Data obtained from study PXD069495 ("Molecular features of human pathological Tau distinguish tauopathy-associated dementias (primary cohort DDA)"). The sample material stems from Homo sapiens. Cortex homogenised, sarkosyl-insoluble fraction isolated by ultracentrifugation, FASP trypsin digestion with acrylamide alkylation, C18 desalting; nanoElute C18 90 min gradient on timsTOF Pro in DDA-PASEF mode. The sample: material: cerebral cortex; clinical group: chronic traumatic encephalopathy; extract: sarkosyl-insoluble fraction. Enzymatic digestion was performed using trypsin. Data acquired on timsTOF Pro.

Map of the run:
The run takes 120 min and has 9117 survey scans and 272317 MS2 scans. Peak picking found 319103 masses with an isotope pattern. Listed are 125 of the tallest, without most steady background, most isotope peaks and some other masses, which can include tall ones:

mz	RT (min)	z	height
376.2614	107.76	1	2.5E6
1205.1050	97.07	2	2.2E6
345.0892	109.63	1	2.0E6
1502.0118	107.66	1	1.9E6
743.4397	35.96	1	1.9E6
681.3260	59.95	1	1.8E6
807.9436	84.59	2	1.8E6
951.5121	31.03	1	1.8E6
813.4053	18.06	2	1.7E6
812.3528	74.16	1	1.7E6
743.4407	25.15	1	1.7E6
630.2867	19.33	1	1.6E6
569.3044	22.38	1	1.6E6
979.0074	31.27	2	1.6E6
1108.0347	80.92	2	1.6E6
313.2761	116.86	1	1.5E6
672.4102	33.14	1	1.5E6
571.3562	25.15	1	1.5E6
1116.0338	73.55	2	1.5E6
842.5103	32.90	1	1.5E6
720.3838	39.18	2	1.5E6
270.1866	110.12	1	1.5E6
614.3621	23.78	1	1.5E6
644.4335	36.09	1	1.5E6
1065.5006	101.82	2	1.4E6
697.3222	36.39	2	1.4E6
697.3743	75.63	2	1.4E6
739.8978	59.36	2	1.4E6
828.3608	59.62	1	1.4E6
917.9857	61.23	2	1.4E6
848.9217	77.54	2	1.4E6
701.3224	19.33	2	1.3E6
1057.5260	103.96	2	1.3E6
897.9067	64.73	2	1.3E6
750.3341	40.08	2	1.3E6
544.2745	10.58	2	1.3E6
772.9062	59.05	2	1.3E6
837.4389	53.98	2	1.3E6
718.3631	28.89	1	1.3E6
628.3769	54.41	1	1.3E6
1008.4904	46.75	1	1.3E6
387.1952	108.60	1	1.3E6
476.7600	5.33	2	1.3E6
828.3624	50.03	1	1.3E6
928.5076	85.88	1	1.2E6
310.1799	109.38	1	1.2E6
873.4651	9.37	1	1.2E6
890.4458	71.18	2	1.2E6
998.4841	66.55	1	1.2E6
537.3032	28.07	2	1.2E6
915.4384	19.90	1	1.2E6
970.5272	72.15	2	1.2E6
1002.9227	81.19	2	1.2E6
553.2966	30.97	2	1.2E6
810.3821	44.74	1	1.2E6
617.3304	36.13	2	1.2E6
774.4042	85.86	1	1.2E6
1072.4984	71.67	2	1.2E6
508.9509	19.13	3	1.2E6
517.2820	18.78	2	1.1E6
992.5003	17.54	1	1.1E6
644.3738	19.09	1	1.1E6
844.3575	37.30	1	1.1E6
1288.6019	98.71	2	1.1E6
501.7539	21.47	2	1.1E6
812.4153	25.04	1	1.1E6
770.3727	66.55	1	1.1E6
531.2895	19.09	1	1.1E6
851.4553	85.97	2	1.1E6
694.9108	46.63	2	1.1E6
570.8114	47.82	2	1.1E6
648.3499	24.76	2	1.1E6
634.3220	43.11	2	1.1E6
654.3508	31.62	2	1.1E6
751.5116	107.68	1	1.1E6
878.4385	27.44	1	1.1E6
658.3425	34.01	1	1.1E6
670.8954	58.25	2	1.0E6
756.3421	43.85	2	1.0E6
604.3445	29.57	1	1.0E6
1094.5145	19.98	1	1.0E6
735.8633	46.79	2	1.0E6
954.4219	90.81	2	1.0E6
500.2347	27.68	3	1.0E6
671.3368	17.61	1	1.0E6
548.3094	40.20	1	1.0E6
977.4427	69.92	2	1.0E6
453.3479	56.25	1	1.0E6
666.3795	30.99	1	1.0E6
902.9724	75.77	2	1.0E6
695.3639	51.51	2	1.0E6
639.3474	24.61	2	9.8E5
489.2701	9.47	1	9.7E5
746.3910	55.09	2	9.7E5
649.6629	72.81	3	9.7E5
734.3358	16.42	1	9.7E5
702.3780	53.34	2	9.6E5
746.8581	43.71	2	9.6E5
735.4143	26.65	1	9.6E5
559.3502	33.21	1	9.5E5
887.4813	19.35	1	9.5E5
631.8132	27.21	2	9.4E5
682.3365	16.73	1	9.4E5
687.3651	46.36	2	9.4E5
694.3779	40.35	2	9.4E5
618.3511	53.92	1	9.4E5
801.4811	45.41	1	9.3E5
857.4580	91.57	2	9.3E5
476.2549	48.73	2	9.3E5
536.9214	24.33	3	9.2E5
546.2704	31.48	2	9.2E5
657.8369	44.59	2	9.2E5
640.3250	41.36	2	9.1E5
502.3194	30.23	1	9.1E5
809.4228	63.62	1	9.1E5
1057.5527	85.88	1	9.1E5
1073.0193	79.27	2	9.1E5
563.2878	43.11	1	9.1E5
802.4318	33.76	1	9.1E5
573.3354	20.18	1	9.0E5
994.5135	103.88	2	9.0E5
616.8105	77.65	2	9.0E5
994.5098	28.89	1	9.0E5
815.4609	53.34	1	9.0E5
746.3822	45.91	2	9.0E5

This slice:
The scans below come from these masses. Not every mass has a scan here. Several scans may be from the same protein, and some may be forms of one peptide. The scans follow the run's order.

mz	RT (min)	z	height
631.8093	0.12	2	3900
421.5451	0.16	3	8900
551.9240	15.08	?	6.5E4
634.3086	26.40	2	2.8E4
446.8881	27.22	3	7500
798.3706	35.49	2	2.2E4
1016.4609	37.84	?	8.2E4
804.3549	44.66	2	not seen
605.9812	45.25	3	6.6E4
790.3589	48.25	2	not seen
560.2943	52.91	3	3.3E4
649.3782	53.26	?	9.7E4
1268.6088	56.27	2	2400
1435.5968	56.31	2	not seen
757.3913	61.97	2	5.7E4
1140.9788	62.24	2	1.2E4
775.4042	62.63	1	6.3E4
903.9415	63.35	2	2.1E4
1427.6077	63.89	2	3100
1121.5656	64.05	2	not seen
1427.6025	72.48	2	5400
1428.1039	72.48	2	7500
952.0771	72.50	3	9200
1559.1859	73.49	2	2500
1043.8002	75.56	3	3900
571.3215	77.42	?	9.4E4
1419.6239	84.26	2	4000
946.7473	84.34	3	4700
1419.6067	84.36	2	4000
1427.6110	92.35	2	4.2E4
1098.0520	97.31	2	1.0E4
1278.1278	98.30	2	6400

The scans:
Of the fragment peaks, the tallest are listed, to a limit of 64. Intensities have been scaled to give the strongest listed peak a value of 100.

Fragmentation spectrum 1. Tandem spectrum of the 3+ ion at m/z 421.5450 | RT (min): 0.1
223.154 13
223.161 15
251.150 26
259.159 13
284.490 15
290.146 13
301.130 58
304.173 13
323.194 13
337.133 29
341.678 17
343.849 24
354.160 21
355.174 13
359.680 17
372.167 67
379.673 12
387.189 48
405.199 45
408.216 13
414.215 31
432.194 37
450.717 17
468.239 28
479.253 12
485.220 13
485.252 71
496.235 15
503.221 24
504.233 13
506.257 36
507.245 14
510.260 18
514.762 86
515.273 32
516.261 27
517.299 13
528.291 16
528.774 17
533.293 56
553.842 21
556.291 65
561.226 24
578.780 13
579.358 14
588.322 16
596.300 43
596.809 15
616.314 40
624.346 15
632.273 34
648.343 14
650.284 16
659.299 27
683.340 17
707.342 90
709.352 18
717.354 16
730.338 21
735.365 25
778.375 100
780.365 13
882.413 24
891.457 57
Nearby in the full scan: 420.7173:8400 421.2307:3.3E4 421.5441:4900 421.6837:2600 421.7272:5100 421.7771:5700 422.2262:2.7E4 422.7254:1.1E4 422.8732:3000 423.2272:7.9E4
Ions assigned:
internal HL-28: 223.154
internal HL: 251.150
internal YH: 301.130
b3-18: 354.160
b3: 372.167
y3-18: 387.189
y3: 405.199
internal YHL: 414.215
internal C(+71.04)KE: 432.194
b4: 485.252
internal HLAC(+71.04): 496.235
y8-17(2+): 506.257
y8(2+): 514.762
y4-17: 516.261
a5: 528.291
y4: 533.293
b5: 556.291
y9(2+): 596.300
y5: 707.342
b6: 730.338
y6: 778.375
y7: 891.457
Best match: AYHLAC(+71.04)KEEK, 0.99

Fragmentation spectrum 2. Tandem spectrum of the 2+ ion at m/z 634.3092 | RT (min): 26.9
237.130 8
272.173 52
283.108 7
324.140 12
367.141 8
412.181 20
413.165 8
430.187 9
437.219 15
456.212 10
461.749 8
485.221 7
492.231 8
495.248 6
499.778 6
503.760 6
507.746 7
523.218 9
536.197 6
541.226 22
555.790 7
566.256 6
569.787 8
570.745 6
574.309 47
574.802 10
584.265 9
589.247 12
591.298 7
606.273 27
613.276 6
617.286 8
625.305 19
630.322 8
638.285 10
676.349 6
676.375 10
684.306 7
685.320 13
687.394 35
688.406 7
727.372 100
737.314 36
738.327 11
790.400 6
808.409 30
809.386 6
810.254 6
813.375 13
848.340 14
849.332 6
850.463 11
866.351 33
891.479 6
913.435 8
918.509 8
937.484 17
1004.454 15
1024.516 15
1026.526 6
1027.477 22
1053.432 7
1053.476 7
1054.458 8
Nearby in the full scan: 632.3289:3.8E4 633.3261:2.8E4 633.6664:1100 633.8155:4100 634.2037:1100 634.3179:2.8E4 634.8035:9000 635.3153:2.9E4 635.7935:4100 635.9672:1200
Ions assigned:
y8-18(2+): 503.760
y9(2+): 569.787
y4: 574.309
precursor-18(2+): 625.305
y5: 687.394
y6: 850.463
y7: 937.484
y8: 1024.516
Best match: ENSSYIHVYR, 0.99

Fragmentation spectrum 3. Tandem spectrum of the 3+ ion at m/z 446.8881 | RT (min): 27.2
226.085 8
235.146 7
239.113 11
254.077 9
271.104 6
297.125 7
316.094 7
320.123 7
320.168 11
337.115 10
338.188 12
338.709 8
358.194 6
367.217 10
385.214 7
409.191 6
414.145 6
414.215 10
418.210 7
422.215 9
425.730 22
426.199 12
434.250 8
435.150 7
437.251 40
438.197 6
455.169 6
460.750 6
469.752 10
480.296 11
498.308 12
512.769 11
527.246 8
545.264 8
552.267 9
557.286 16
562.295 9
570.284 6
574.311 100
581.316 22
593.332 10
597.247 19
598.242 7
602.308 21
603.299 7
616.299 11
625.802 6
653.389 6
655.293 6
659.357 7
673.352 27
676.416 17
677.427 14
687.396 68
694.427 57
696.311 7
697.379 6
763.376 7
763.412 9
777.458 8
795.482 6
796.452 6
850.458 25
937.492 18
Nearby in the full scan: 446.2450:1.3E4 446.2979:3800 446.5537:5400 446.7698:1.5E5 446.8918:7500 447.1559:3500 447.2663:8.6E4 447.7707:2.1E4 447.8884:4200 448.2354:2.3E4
Compared with scan 2, this peptide measures about 71.04 Da heavier. Shared peaks include scan 2's y4, y5, y6 and y7.
Ions assigned:
internal YIH: 414.215
y6(2+): 425.730
y3: 437.251
y8(2+): 512.769
y4-17: 557.286
y4: 574.311
y10-17(2+): 625.802
y5: 687.396
y6: 850.458
y7: 937.492
Best match: AENSSYIHVYR, 0.99

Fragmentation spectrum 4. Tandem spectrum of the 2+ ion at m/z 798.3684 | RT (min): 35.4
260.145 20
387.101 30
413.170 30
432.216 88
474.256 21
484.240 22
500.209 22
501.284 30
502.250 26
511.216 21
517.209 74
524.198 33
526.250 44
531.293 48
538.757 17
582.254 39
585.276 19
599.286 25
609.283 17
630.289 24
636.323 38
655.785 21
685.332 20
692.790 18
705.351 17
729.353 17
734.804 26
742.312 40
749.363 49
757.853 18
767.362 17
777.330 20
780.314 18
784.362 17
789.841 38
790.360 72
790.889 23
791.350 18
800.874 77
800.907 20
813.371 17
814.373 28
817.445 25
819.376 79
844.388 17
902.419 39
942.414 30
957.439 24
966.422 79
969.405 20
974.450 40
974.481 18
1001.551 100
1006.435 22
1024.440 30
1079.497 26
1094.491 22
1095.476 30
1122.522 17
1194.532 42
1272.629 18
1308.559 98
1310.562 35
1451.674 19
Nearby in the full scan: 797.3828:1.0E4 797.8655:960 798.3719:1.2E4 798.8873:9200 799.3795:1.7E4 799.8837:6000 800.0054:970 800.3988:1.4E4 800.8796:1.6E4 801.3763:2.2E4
Ions assigned:
a2: 260.145
y3: 432.216
b4: 517.209
y4: 531.293
b5: 630.289
b6: 777.330
precursor-17(2+): 789.841
y6: 819.376
y7-64: 902.419
y7: 966.422
y8: 1079.497
y9: 1194.532
y10: 1308.559
Best match: LC(+71.04)NDLM(+15.99)NC(+71.04)VQER, 0.90

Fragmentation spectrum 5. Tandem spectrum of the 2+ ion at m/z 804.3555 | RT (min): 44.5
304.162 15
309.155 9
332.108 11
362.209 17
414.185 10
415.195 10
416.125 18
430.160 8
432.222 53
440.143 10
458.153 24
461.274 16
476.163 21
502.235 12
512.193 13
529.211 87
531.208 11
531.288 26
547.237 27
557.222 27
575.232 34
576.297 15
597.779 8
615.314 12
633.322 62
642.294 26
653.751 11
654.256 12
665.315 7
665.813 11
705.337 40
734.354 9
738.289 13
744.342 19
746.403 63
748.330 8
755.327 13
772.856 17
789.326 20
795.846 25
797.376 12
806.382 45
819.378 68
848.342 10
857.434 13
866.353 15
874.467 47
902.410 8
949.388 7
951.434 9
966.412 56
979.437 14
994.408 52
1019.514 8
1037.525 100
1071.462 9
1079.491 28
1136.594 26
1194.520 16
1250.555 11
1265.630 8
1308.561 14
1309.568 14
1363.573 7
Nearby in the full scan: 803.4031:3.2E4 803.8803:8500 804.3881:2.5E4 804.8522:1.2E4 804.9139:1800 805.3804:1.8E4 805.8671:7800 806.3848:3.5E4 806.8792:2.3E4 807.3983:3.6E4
Ions assigned:
y2: 304.162
y3-17: 415.195
y3: 432.222
y4: 531.288
y5: 705.337
b6: 789.326
precursor-17(2+): 795.846
y6: 819.378
Best match: (+27.99)-LC(+71.04)NDLMNC(+71.04)VQER, 0.30

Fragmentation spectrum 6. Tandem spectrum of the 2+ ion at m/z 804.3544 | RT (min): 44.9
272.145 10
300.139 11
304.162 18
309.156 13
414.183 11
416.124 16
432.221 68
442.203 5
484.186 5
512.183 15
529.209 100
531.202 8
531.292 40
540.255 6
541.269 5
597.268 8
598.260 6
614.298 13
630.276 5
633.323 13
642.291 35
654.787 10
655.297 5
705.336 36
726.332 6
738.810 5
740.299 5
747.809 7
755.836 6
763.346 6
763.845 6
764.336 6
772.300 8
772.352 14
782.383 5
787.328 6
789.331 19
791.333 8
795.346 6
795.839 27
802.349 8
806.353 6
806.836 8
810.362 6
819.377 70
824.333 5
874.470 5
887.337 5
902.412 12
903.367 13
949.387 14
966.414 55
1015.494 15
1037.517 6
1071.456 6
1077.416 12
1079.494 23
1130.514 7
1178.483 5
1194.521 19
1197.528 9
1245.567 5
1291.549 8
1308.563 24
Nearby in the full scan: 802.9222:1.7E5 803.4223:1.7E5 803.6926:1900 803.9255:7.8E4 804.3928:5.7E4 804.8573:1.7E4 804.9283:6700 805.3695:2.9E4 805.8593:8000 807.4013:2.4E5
Ions assigned: no assignments
Best match: no peptide assigned

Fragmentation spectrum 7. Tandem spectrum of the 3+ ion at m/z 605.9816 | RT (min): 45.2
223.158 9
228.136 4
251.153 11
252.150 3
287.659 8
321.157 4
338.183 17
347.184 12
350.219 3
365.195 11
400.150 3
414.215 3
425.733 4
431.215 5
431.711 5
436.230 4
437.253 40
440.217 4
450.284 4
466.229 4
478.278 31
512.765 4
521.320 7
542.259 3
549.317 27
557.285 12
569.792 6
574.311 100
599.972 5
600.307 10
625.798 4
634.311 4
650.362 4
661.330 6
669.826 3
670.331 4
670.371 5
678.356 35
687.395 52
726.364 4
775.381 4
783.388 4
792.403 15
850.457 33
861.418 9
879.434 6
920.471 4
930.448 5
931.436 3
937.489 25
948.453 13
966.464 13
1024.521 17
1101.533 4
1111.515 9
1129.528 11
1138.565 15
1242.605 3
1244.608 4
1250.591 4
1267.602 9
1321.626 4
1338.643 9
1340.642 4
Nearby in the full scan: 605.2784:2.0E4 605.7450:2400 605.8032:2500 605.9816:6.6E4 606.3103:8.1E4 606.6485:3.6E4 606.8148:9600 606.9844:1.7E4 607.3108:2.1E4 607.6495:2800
Against scan 3, the neutral mass is about 477.28 Da heavier. Shared peaks include scan 3's y3, y4, y5, y6, y6(2+), y7 and y8(2+).
Ions assigned:
a2: 223.158
internal LN: 228.136
b2: 251.153
y4(2+): 287.659
y2-17: 321.157
y2: 338.183
b3-18: 347.184
internal IHV: 350.219
b3: 365.195
internal YIH: 414.215
y6(2+): 425.733
b8-18(2+): 431.215
b8-17(2+): 431.711
y3: 437.253
b8(2+): 440.217
a4: 450.284
b4: 478.278
y8(2+): 512.765
a5: 521.320
b5: 549.317
y4-17: 557.285
y9(2+): 569.792
y4: 574.311
precursor-18(3+): 599.972
precursor-17(3+): 600.307
y10-17(2+): 625.798
y10(2+): 634.311
a6: 650.362
b6-17: 661.330
y11(2+): 669.826
y11(2+) iso1: 670.331
y5-17: 670.371
b6: 678.356
y5: 687.395
y12(2+): 726.364
b7-17: 775.381
y13(2+): 783.388
b7: 792.403
y6: 850.457
b8-18: 861.418
b8: 879.434
y7-17: 920.471
y7: 937.489
b9-18: 948.453
b9: 966.464
y8: 1024.521
a10: 1101.533
b10-18: 1111.515
b10: 1129.528
y9: 1138.565
b11: 1242.605
y10-17: 1250.591
y10: 1267.602
y11-17: 1321.626
y11: 1338.643
Best match: HLNLAENSSYIHVYR, 0.99

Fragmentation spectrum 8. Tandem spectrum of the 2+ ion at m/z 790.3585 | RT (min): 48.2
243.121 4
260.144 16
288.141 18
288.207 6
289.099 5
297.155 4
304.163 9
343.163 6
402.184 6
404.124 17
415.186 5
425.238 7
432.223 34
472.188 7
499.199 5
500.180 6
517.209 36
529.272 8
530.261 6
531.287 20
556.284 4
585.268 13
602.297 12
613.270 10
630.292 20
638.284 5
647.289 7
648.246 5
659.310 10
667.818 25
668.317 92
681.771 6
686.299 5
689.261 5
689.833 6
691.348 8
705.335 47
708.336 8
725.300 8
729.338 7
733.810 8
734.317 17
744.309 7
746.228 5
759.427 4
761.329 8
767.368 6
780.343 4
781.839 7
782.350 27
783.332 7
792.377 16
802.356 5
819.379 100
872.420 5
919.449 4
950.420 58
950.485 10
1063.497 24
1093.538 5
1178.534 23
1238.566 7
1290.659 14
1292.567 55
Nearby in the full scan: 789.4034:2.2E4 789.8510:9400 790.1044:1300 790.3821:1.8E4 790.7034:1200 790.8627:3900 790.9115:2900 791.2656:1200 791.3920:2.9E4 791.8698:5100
Against scan 4, the neutral mass is about 16.02 Da lighter. Recurring here: that scan's b4, b5, y3, y4 and y6. Moved by the same mass: scan 4's y7 to 950.420, y8 to 1063.497, y9 to 1178.534, y10 to 1292.567.
Ions assigned:
a2: 260.144
b2: 288.141
internal C(+71.04)N: 289.099
y2: 304.163
internal NDL: 343.163
b3: 402.184
internal C(+71.04)ND: 404.124
y3-17: 415.186
y3: 432.223
b4-18: 499.199
b4-17: 500.180
b4: 517.209
y4: 531.287
a5: 602.297
b5-17: 613.270
b5: 630.292
y10-17(2+): 638.284
y5: 705.335
y11-17(2+): 725.300
y11(2+): 733.810
b6-17: 744.309
b6: 761.329
precursor-17(2+): 781.839
y6-17: 802.356
y6: 819.379
y7: 950.420
y8: 1063.497
y9: 1178.534
y10: 1292.567
Best match: LC(+71.04)NDLMNC(+71.04)VQER, 0.99

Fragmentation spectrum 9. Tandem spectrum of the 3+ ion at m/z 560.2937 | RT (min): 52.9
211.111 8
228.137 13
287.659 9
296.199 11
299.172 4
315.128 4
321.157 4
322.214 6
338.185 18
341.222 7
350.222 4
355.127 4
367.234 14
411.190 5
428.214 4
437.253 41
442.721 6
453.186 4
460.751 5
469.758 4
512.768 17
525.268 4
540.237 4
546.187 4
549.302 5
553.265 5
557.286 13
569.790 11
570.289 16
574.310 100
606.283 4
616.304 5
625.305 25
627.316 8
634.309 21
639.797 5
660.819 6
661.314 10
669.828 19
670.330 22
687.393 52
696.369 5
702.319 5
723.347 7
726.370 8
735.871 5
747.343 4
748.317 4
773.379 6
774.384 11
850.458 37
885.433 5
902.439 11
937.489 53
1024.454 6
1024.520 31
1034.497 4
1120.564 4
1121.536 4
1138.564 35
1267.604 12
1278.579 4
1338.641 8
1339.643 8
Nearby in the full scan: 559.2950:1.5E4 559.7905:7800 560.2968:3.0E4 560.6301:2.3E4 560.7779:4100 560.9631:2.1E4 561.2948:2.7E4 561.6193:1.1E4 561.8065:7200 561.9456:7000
Compared with scan 7, the neutral mass is about 137.06 Da lighter. Recurring here: scan 7's y8(2+), y9, y9(2+), y10, y10(2+), y11, y11(2+) and y12(2+). Shifted by that mass: scan 7's b3 to 228.137 (b2 here), b4 to 341.222 (b3 here).
Ions assigned:
b2-17: 211.111
b2: 228.137
y4(2+): 287.659
internal NLA: 299.172
internal AEN: 315.128
y2-17: 321.157
y2: 338.185
b3: 341.222
internal IHV: 350.222
internal NLAE: 428.214
y3: 437.253
y8(2+): 512.768
y4-17: 557.286
y9(2+): 569.790
y4: 574.310
y10-18(2+): 625.305
y10(2+): 634.309
y11-18(2+): 660.819
y11-17(2+): 661.314
y11(2+): 669.828
y11(2+) iso1: 670.330
y5: 687.393
y12(2+): 726.370
y13-18(2+): 774.384
y6: 850.458
y7: 937.489
y8: 1024.520
y9-18: 1120.564
y9-17: 1121.536
y9: 1138.564
y10: 1267.604
y11: 1338.641
y11 iso1: 1339.643
Best match: LNLAENSSYIHVYR, 0.99

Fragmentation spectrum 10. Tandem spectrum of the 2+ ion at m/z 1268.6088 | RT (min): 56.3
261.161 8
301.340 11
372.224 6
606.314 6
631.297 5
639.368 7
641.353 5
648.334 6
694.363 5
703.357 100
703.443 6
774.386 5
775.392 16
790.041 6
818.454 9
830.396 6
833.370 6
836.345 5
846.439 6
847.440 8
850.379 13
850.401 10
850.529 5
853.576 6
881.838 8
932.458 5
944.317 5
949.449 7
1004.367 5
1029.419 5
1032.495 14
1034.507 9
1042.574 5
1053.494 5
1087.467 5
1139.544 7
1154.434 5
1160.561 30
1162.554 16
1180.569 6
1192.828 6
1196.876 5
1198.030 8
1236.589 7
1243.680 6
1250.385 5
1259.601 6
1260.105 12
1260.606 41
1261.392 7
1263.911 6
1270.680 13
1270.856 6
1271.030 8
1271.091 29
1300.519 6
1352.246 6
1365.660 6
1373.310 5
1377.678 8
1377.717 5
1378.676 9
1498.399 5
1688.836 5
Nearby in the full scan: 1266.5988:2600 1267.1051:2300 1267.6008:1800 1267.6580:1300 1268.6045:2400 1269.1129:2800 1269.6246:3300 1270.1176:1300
Ions assigned:
b2: 261.161
y5: 606.314
y11-18(2+): 631.297
y6: 703.357
b7: 775.392
y7-17: 833.370
b8: 846.439
y7: 850.401
y8: 949.449
b10: 1032.495
y19(2+): 1053.494
b11: 1160.561
precursor-18(2+): 1259.601
precursor-17(2+): 1260.105
Best match: FIIGESQAGEQPTQTVM(+15.99)PGQVM(+15.99)R, 0.90

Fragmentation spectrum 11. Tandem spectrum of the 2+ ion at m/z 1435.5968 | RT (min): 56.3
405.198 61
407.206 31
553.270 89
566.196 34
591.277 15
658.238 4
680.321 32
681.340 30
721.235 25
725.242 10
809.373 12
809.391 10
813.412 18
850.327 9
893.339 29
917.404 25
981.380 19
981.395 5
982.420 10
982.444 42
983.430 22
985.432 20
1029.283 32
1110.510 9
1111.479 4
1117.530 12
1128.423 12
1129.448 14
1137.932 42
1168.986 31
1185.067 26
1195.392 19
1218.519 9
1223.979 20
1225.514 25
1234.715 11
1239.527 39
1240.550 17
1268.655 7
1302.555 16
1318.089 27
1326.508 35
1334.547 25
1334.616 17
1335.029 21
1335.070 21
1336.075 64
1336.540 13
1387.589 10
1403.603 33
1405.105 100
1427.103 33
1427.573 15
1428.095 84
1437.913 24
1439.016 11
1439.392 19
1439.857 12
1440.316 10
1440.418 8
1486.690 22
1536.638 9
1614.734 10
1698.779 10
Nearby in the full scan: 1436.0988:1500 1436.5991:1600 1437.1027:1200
Ions assigned:
y3: 405.198
b5: 591.277
y5: 680.321
b7-17: 850.327
b8: 981.395
y7: 982.420
b9: 1128.423
y9: 1239.527
y20-64(2+): 1302.555
y20(2+): 1334.547
precursor-64(2+): 1403.603
precursor-17(2+): 1427.103
Best match: TTPQYM(+15.99)ENM(+15.99)EQVFEQC(+71.04)QQFEEK, 0.90

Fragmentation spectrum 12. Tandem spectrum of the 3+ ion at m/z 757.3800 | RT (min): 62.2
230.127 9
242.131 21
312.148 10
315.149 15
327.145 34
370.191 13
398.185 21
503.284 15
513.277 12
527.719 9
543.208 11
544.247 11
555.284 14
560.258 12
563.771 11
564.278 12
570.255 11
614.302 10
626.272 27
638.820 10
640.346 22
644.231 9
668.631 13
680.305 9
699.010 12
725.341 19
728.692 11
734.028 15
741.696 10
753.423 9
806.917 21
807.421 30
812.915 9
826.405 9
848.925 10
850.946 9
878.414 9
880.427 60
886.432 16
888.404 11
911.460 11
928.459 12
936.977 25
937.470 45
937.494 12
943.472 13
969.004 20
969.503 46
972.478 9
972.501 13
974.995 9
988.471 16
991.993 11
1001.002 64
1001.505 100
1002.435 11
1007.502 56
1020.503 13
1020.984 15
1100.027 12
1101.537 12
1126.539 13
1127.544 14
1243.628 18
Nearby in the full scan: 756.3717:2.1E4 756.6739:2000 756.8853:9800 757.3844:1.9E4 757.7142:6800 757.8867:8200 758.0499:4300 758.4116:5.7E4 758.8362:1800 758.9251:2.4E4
Ions assigned:
a2: 230.127
b3: 315.149
y4: 503.284
y5: 640.346
y6: 753.423
y15(2+): 886.432
b8: 888.404
y8: 969.503
y19(2+): 1100.027
Best match: AWGAIMT(+27.99)EADKVSELHQEVK, 0.10 / (+27.99)-AWGAIMTEADKVSELHQEVK, 0.05 / AWGAIMTEADK(+27.99)VSELHQEVK, 0.05
The fragments leave the site open.

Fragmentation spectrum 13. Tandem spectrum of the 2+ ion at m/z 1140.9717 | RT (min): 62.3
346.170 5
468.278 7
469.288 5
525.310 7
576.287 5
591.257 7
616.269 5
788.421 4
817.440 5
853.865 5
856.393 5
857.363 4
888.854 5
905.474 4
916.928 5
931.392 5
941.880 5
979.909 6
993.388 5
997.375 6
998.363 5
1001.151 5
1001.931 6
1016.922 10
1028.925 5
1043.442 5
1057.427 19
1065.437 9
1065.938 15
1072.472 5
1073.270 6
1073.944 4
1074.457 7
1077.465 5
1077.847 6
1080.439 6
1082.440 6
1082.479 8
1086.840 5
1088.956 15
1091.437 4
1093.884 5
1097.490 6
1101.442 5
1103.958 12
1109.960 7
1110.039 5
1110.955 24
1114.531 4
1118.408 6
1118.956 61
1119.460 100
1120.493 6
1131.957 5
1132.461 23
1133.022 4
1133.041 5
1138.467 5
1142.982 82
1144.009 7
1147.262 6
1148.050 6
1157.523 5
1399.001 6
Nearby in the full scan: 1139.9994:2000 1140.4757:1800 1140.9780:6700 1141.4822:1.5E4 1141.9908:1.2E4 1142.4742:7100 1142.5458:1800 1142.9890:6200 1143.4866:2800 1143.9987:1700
Ions assigned: no assignments
Best match: unidentified

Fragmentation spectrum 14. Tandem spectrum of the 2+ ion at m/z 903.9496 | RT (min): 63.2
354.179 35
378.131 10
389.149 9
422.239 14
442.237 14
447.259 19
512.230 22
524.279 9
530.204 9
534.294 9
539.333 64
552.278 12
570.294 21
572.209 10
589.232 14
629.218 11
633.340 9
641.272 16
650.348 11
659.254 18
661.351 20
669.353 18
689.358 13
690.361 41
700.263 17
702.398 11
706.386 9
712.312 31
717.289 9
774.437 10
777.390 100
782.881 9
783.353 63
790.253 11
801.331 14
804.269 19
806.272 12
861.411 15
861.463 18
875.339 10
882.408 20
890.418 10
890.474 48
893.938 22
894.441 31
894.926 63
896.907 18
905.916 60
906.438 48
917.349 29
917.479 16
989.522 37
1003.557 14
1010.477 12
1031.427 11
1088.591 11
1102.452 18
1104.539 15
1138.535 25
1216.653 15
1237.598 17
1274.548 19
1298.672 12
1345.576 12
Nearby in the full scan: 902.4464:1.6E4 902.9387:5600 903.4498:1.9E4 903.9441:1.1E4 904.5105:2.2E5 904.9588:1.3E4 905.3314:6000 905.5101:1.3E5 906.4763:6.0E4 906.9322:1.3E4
Ions assigned:
b4: 442.237
y3: 512.230
b5-18: 552.278
b5: 570.294
y4: 641.272
b6: 669.353
y5: 712.312
y13(2+): 782.881
y6: 783.353
y7: 882.408
precursor-18(2+): 894.926
y8: 1010.477
y9: 1138.535
y10: 1237.598
Best match: ELAQQVQQVAAEYC(+71.04)R, 0.99
Probably co-isolated: QAEMEGAVQSIQGELSK (2+), giving b5 589.232, y6 661.351, b7 717.289, y7 774.437, y10 1088.591, y12 1216.653

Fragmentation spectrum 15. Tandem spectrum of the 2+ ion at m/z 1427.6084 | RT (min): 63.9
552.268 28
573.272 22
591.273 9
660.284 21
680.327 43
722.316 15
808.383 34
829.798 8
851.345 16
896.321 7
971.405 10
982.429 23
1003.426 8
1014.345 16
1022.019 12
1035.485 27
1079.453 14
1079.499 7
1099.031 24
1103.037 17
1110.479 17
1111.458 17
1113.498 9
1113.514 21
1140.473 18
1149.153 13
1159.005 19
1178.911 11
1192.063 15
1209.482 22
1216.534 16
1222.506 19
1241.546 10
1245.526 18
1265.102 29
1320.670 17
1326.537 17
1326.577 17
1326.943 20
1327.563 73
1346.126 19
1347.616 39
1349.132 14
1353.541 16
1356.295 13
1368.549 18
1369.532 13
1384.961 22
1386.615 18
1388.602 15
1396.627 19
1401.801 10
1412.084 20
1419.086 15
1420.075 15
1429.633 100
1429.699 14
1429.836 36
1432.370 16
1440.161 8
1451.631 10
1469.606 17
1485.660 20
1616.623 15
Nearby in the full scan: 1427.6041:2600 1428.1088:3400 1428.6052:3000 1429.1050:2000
Against scan 11, the neutral mass is about 15.98 Da lighter. Recurring here: that scan's b5, y5 and y7. Moved by the same mass, divided by the ion's charge: scan 11's y20(2+) to 1326.537.
Ions assigned:
y4: 552.268
b5-18: 573.272
b5: 591.273
y5: 680.327
b6: 722.316
y6: 808.383
b7: 851.345
y7: 982.429
y8: 1110.479
y9-17: 1222.506
y20(2+): 1326.537
y21-17(2+): 1368.549
b11: 1369.532
y10: 1386.615
precursor-17(2+): 1419.086
y11: 1485.660
Best match: TTPQYMENM(+15.99)EQVFEQC(+71.04)QQFEEK, 0.95

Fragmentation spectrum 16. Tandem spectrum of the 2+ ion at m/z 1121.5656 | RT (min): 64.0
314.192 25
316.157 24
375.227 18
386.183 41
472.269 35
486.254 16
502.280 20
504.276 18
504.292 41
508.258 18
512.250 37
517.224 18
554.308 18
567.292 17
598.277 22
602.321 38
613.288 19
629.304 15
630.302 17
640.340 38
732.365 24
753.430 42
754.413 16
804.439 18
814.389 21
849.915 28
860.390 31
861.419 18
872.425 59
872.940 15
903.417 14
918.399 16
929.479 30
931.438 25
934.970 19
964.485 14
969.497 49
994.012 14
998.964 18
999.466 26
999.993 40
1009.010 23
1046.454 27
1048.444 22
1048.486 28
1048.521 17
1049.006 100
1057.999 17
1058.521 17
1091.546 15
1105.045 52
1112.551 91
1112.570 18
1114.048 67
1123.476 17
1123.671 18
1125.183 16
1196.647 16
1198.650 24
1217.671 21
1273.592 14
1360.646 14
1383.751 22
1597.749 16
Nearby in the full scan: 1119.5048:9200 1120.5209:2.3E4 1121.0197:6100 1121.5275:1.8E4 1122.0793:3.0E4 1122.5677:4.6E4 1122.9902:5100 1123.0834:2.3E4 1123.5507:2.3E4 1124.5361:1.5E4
Ions assigned:
y3: 375.227
b4: 386.183
y4-17: 486.254
b6: 630.302
y5: 640.340
y6: 753.430
b8: 860.390
b16-18(2+): 861.419
y15(2+): 872.425
b9: 931.438
y17(2+): 964.485
y8: 969.497
b18(2+): 998.964
b18(2+) iso1: 999.466
b10: 1046.454
b19(2+): 1048.521
precursor-18(2+): 1112.551
y10: 1196.647
b12: 1273.592
b13: 1360.646
Best match: AWGAIMTEADKVSELHQEVK, 0.99

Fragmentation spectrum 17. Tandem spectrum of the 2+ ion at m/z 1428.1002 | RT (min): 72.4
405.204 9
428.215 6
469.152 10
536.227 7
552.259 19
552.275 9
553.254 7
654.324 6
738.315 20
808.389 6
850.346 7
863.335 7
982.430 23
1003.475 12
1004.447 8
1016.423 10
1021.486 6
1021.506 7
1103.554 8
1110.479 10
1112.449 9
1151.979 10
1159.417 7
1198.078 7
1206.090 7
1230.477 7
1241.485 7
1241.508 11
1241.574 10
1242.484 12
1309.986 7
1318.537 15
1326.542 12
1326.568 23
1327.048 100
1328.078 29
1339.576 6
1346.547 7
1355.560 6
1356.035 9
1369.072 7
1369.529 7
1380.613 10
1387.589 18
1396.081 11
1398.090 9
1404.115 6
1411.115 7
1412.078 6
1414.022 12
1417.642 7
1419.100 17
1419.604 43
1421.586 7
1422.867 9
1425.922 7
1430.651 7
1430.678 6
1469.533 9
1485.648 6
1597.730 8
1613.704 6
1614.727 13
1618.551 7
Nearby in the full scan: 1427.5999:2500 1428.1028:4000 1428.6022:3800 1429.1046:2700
Ions assigned:
y3: 405.204
b4: 428.215
y4: 552.259
b6: 738.315
y6: 808.389
b7-17: 850.346
y7: 982.430
b9: 1112.449
b10: 1241.485
y20-17(2+): 1318.537
y20(2+): 1327.048
y21-17(2+): 1369.072
b11: 1369.529
y10: 1387.589
precursor-18(2+): 1419.100
precursor-17(2+): 1419.604
y12: 1614.727
Best match: TTPQYM(+15.99)ENMEQVFEQ(+0.98)C(+71.04)QQFEEK, 0.45 / TTPQYM(+15.99)ENMEQ(+0.98)VFEQC(+71.04)QQFEEK, 0.05
The fragments leave the site open.

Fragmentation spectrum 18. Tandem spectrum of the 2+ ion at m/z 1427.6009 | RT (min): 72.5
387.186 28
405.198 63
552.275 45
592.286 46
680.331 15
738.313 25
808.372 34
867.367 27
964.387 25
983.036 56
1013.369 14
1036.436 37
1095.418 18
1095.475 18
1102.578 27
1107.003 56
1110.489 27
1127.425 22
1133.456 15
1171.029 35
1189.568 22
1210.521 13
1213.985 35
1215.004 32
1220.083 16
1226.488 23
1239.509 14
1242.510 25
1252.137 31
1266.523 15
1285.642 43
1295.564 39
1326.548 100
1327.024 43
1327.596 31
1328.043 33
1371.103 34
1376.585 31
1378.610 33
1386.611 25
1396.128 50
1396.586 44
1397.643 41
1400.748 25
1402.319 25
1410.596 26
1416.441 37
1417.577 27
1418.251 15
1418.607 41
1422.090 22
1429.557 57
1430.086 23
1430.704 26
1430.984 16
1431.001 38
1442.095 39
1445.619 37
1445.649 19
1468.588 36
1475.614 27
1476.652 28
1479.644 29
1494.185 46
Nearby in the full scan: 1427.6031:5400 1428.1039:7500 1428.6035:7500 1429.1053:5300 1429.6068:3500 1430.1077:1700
Same precursor as scan 15, but 9 min later. A modification may sit on another residue here, which would move the fragments between the two sites. The peaks in common include that scan's y4, y5, y6, y8, y10 and y20(2+).
Ions assigned:
y3-18: 387.186
y3: 405.198
y4: 552.275
y5: 680.331
b6: 738.313
y6: 808.372
b7: 867.367
b8-17: 964.387
b9-17: 1095.418
y8: 1110.489
y18(2+): 1213.985
y9: 1239.509
y20(2+): 1326.548
y10: 1386.611
precursor-18(2+): 1418.607
b12: 1468.588
Best match: TTPQYM(+15.99)ENMEQVFEQC(+71.04)QQFEEK, 0.95

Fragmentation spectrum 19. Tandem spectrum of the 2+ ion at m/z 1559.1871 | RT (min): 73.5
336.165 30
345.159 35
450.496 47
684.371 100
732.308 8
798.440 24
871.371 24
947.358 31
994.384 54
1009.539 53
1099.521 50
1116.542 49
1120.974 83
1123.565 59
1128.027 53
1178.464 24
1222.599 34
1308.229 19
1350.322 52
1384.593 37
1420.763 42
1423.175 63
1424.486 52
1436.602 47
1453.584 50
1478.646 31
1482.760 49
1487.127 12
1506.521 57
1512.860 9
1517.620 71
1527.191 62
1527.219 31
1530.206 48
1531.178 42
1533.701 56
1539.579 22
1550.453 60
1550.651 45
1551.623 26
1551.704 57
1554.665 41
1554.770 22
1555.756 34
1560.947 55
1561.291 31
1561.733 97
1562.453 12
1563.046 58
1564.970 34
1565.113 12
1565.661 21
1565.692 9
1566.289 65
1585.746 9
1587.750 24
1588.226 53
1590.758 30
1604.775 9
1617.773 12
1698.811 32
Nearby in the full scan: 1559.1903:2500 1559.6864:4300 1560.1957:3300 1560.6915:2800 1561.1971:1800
Ions assigned:
y6: 684.371
y9: 1009.539
y10: 1123.565
b11: 1178.464
precursor-64(2+): 1527.191
b14: 1550.651
Best match: STSGPGM(+15.99)PM(+15.99)NWPQFEEWNPDLPHTTTK, 0.60

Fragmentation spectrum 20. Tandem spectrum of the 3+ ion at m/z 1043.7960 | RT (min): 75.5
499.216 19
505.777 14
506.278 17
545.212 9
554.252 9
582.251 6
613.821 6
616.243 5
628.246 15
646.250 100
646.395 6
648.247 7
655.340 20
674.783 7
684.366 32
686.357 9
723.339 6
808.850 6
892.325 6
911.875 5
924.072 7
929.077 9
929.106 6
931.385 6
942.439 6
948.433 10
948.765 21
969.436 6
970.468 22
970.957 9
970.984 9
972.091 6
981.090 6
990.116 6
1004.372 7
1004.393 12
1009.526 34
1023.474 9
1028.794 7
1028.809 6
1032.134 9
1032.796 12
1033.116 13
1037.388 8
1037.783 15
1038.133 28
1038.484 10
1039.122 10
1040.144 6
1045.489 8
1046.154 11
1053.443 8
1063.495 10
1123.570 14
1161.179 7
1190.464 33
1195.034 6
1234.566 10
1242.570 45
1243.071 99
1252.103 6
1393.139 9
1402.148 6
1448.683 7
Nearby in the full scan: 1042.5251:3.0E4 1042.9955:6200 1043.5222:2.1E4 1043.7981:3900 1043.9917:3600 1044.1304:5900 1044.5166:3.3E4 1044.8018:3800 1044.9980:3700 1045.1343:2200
Ions assigned: no assignments
Best match: no peptide assigned

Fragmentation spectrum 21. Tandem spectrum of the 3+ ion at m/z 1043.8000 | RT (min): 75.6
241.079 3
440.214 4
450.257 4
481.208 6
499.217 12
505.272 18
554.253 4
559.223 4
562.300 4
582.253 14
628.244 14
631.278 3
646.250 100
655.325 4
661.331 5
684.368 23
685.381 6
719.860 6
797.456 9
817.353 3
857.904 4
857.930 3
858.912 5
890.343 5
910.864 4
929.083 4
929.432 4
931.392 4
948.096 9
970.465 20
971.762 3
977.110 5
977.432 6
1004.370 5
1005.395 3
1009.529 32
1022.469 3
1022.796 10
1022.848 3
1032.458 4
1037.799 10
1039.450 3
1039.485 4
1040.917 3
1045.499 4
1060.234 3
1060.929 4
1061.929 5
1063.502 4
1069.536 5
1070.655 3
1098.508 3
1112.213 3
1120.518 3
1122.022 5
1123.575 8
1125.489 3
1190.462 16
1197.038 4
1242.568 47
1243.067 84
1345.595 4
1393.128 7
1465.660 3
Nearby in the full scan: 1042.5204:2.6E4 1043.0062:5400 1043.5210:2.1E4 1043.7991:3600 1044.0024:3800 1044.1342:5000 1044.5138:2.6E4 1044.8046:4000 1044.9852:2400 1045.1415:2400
Ions assigned:
internal NPDL: 440.214
y4: 450.257
y9(2+): 505.272
y10(2+): 562.300
b7-18: 628.244
b7: 646.250
y11(2+): 655.325
internal PDLPHT: 661.331
y6: 684.368
y12(2+): 719.860
y7: 797.456
internal PQFEEW: 817.353
y14(2+): 857.904
b9: 890.343
y16(2+): 970.465
b10: 1004.370
y9: 1009.529
precursor-64(3+): 1022.469
precursor-64(3+) iso1: 1022.796
precursor-18(3+): 1037.799
y17(2+): 1063.502
y18(2+): 1120.518
y10: 1123.575
b11: 1190.462
y20(2+): 1242.568
y20(2+) iso1: 1243.067
Best match: (+27.99)-STSGPGMPM(+15.99)NWPQFEEWNPDLPHTTTK, 0.25 / (+27.99)-STSGPGMP(+15.99)MNWPQFEEWNPDLPHTTTK, 0.05
The fragments leave the site open.

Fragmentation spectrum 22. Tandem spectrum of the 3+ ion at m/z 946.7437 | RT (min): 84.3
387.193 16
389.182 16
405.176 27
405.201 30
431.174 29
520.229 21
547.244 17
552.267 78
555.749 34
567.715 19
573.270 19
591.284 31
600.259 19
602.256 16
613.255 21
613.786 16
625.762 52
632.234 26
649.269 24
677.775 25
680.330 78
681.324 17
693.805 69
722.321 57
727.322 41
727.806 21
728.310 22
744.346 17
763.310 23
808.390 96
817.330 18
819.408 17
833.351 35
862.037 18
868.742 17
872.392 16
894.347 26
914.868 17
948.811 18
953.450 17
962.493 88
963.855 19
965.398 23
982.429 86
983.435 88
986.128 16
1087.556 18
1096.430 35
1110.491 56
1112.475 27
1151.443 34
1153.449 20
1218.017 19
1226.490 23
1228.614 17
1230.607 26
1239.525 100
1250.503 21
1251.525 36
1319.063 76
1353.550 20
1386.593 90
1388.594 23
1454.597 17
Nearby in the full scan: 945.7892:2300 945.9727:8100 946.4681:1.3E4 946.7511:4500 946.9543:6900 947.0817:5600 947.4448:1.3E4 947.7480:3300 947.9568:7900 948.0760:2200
Relative to scan 18, this peptide measures about 15.98 Da lighter. The peaks in common include that scan's y3, y4, y5, y6, y8, y9 and y10. Moved by the same mass: that scan's b6 to 722.321.
Ions assigned:
y3-18: 387.193
internal PQY: 389.182
internal FEQ: 405.176
y3: 405.201
internal QC(+71.04)Q: 431.174
y8-17(2+): 547.244
y4: 552.267
y8(2+): 555.749
b5-18: 573.270
b5: 591.284
internal PQYME: 649.269
y5: 680.330
y10(2+): 693.805
b6: 722.321
internal PQYMEN: 763.310
y6: 808.390
b7-18: 833.351
b8: 965.398
y7: 982.429
y7 iso1: 983.435
b9: 1096.430
y8: 1110.491
y9: 1239.525
b11: 1353.550
y10: 1386.593
Best match: TTPQYMENMEQVFEQC(+71.04)QQFEEK, 0.99

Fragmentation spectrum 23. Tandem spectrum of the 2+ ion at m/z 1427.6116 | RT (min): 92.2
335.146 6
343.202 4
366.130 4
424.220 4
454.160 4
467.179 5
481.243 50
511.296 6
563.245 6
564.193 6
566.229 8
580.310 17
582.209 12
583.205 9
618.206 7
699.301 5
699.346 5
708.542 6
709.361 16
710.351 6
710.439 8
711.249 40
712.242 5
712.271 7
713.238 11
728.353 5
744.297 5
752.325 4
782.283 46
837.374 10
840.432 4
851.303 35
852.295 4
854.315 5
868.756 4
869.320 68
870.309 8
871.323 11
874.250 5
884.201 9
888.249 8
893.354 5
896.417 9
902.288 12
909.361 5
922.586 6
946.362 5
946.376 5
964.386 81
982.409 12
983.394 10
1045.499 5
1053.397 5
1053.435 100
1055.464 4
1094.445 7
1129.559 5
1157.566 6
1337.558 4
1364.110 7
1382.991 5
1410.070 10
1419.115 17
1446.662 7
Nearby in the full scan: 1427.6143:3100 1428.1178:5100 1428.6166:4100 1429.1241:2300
Ions assigned:
internal ASLA: 343.202
internal SYD: 366.130
y3: 424.220
b4: 467.179
y4: 481.243
b5-18: 564.193
y5: 580.310
b5: 582.209
y6: 709.361
b6: 711.249
b7: 782.283
b8-18: 851.303
b8: 869.320
b9-18: 964.386
b9: 982.409
b10: 1053.435
precursor-17(2+): 1419.115
y12: 1446.662
Best match: (+42.01)-SSSYDEASLAPEETTDSFWEVGNYK, 0.99

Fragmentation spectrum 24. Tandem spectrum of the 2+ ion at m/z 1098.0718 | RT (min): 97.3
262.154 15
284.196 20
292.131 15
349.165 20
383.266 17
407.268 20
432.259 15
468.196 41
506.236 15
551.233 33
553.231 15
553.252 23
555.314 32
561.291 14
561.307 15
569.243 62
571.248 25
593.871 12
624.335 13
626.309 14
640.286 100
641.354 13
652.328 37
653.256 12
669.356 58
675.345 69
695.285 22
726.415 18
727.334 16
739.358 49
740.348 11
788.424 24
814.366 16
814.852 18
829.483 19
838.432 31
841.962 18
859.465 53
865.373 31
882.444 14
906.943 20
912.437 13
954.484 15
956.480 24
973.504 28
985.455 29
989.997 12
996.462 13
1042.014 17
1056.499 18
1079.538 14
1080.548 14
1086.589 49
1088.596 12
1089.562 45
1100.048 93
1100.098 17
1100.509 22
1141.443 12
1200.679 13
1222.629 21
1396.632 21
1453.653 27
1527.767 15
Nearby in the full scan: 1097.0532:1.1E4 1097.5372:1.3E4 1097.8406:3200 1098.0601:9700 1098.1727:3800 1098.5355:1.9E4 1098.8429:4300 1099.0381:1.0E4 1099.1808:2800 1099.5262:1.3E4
Ions assigned:
y2: 262.154
b3: 284.196
b4: 383.266
y4: 432.259
b6: 555.314
y5: 561.291
b7-17: 652.328
b7: 669.356
y6: 675.345
y7: 788.424
y8: 859.465
y17(2+): 906.943
y18(2+): 956.480
y9: 973.504
b10: 996.462
y10: 1086.589
precursor-17(2+): 1089.562
b12: 1222.629
Best match: LGIVGDNPDDLLNALNEGISR, 0.99

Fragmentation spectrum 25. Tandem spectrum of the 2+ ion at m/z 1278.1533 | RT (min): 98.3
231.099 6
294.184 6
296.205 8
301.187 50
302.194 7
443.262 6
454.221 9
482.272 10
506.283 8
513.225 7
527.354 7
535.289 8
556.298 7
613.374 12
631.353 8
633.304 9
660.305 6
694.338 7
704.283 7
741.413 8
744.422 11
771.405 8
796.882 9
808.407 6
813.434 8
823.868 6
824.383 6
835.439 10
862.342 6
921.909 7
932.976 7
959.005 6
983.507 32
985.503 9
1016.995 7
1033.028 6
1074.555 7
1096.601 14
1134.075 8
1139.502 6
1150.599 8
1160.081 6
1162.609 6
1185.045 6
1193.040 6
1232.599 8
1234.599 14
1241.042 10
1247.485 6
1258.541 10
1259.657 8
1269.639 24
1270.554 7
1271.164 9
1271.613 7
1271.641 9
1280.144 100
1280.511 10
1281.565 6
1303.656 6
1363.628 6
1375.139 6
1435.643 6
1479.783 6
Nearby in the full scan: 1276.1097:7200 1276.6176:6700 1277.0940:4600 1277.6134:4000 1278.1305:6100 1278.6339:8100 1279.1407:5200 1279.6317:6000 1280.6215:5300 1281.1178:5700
Ions assigned:
y3: 301.187
b4: 443.262
y5: 527.354
b6: 613.374
b7: 744.422
b8-18: 813.434
y9: 983.507
b12: 1232.599
precursor-17(2+): 1269.639
Best match: FPVVAVMSTGNELLNPEDDLLPGK, 0.90

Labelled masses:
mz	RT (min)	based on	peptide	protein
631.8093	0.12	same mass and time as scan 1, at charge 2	AYHLAC(+71.04)KEEK	PACSIN1
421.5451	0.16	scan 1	AYHLAC(+71.04)KEEK	PACSIN1
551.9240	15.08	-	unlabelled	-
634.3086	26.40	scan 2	ENSSYIHVYR	PACSIN1
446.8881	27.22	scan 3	AENSSYIHVYR	PACSIN1
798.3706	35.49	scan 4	LC(+71.04)NDLM(+15.99)NC(+71.04)VQER	PACSIN1
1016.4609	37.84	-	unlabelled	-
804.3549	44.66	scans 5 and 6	(+27.99)-LC(+71.04)NDLMNC(+71.04)VQER (only a guess)	PACSIN1, if the peptide is right
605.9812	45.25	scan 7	HLNLAENSSYIHVYR	PACSIN1
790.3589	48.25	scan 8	LC(+71.04)NDLMNC(+71.04)VQER	PACSIN1
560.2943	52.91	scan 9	LNLAENSSYIHVYR	PACSIN1
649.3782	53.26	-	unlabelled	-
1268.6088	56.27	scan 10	FIIGESQAGEQPTQTVM(+15.99)PGQVM(+15.99)R	GPHN
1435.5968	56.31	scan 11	TTPQYM(+15.99)ENM(+15.99)EQVFEQC(+71.04)QQFEEK	PACSIN1
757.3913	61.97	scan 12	AWGAIMT(+27.99)EADKVSELHQEVK (only a guess)	PACSIN1, if the peptide is right
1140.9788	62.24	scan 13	unlabelled	-
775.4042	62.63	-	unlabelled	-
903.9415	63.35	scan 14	ELAQQVQQVAAEYC(+71.04)R	DDX5
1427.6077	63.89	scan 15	TTPQYMENM(+15.99)EQVFEQC(+71.04)QQFEEK	PACSIN1
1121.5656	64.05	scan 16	AWGAIMTEADKVSELHQEVK	PACSIN1
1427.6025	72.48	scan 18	TTPQYM(+15.99)ENMEQVFEQC(+71.04)QQFEEK	PACSIN1
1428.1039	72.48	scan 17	TTPQYM(+15.99)ENMEQVFEQ(+0.98)C(+71.04)QQFEEK (only a guess)	PACSIN1, if the peptide is right
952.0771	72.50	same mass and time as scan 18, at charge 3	TTPQYM(+15.99)ENMEQVFEQC(+71.04)QQFEEK	PACSIN1
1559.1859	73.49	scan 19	STSGPGM(+15.99)PM(+15.99)NWPQFEEWNPDLPHTTTK (uncertain)	PACSIN1, if the peptide is right
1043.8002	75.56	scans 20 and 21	(+27.99)-STSGPGMPM(+15.99)NWPQFEEWNPDLPHTTTK (only a guess)	PACSIN1, if the peptide is right
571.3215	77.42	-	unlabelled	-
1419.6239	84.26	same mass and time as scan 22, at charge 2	TTPQYMENMEQVFEQC(+71.04)QQFEEK	PACSIN1
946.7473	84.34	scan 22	TTPQYMENMEQVFEQC(+71.04)QQFEEK	PACSIN1
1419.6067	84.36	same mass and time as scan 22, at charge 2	TTPQYMENMEQVFEQC(+71.04)QQFEEK	PACSIN1
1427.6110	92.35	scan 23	(+42.01)-SSSYDEASLAPEETTDSFWEVGNYK	PACSIN1
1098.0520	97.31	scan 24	LGIVGDNPDDLLNALNEGISR	GPHN
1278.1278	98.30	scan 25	FPVVAVMSTGNELLNPEDDLLPGK	GPHN

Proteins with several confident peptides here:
- Scans 1, 2, 3, 4, 7, 8, 9, 11, 15, 16, 18, 22 and 23: 9 peptides of Protein kinase C and casein kinase substrate in neurons protein 1 (PACSIN1, Q9BY11). These scans cover residues 2-26, 38-49, 83-102, 159-168, 219-240 and 255-269 of its 444 residues. Scans 5, 12, 17, 19 and 21 may belong here too.
- Scans 10, 24 and 25: 3 peptides of Gephyrin (GPHN, Q9NQX3). These scans cover residues 388-410, 498-521 and 544-564 of its 736 residues.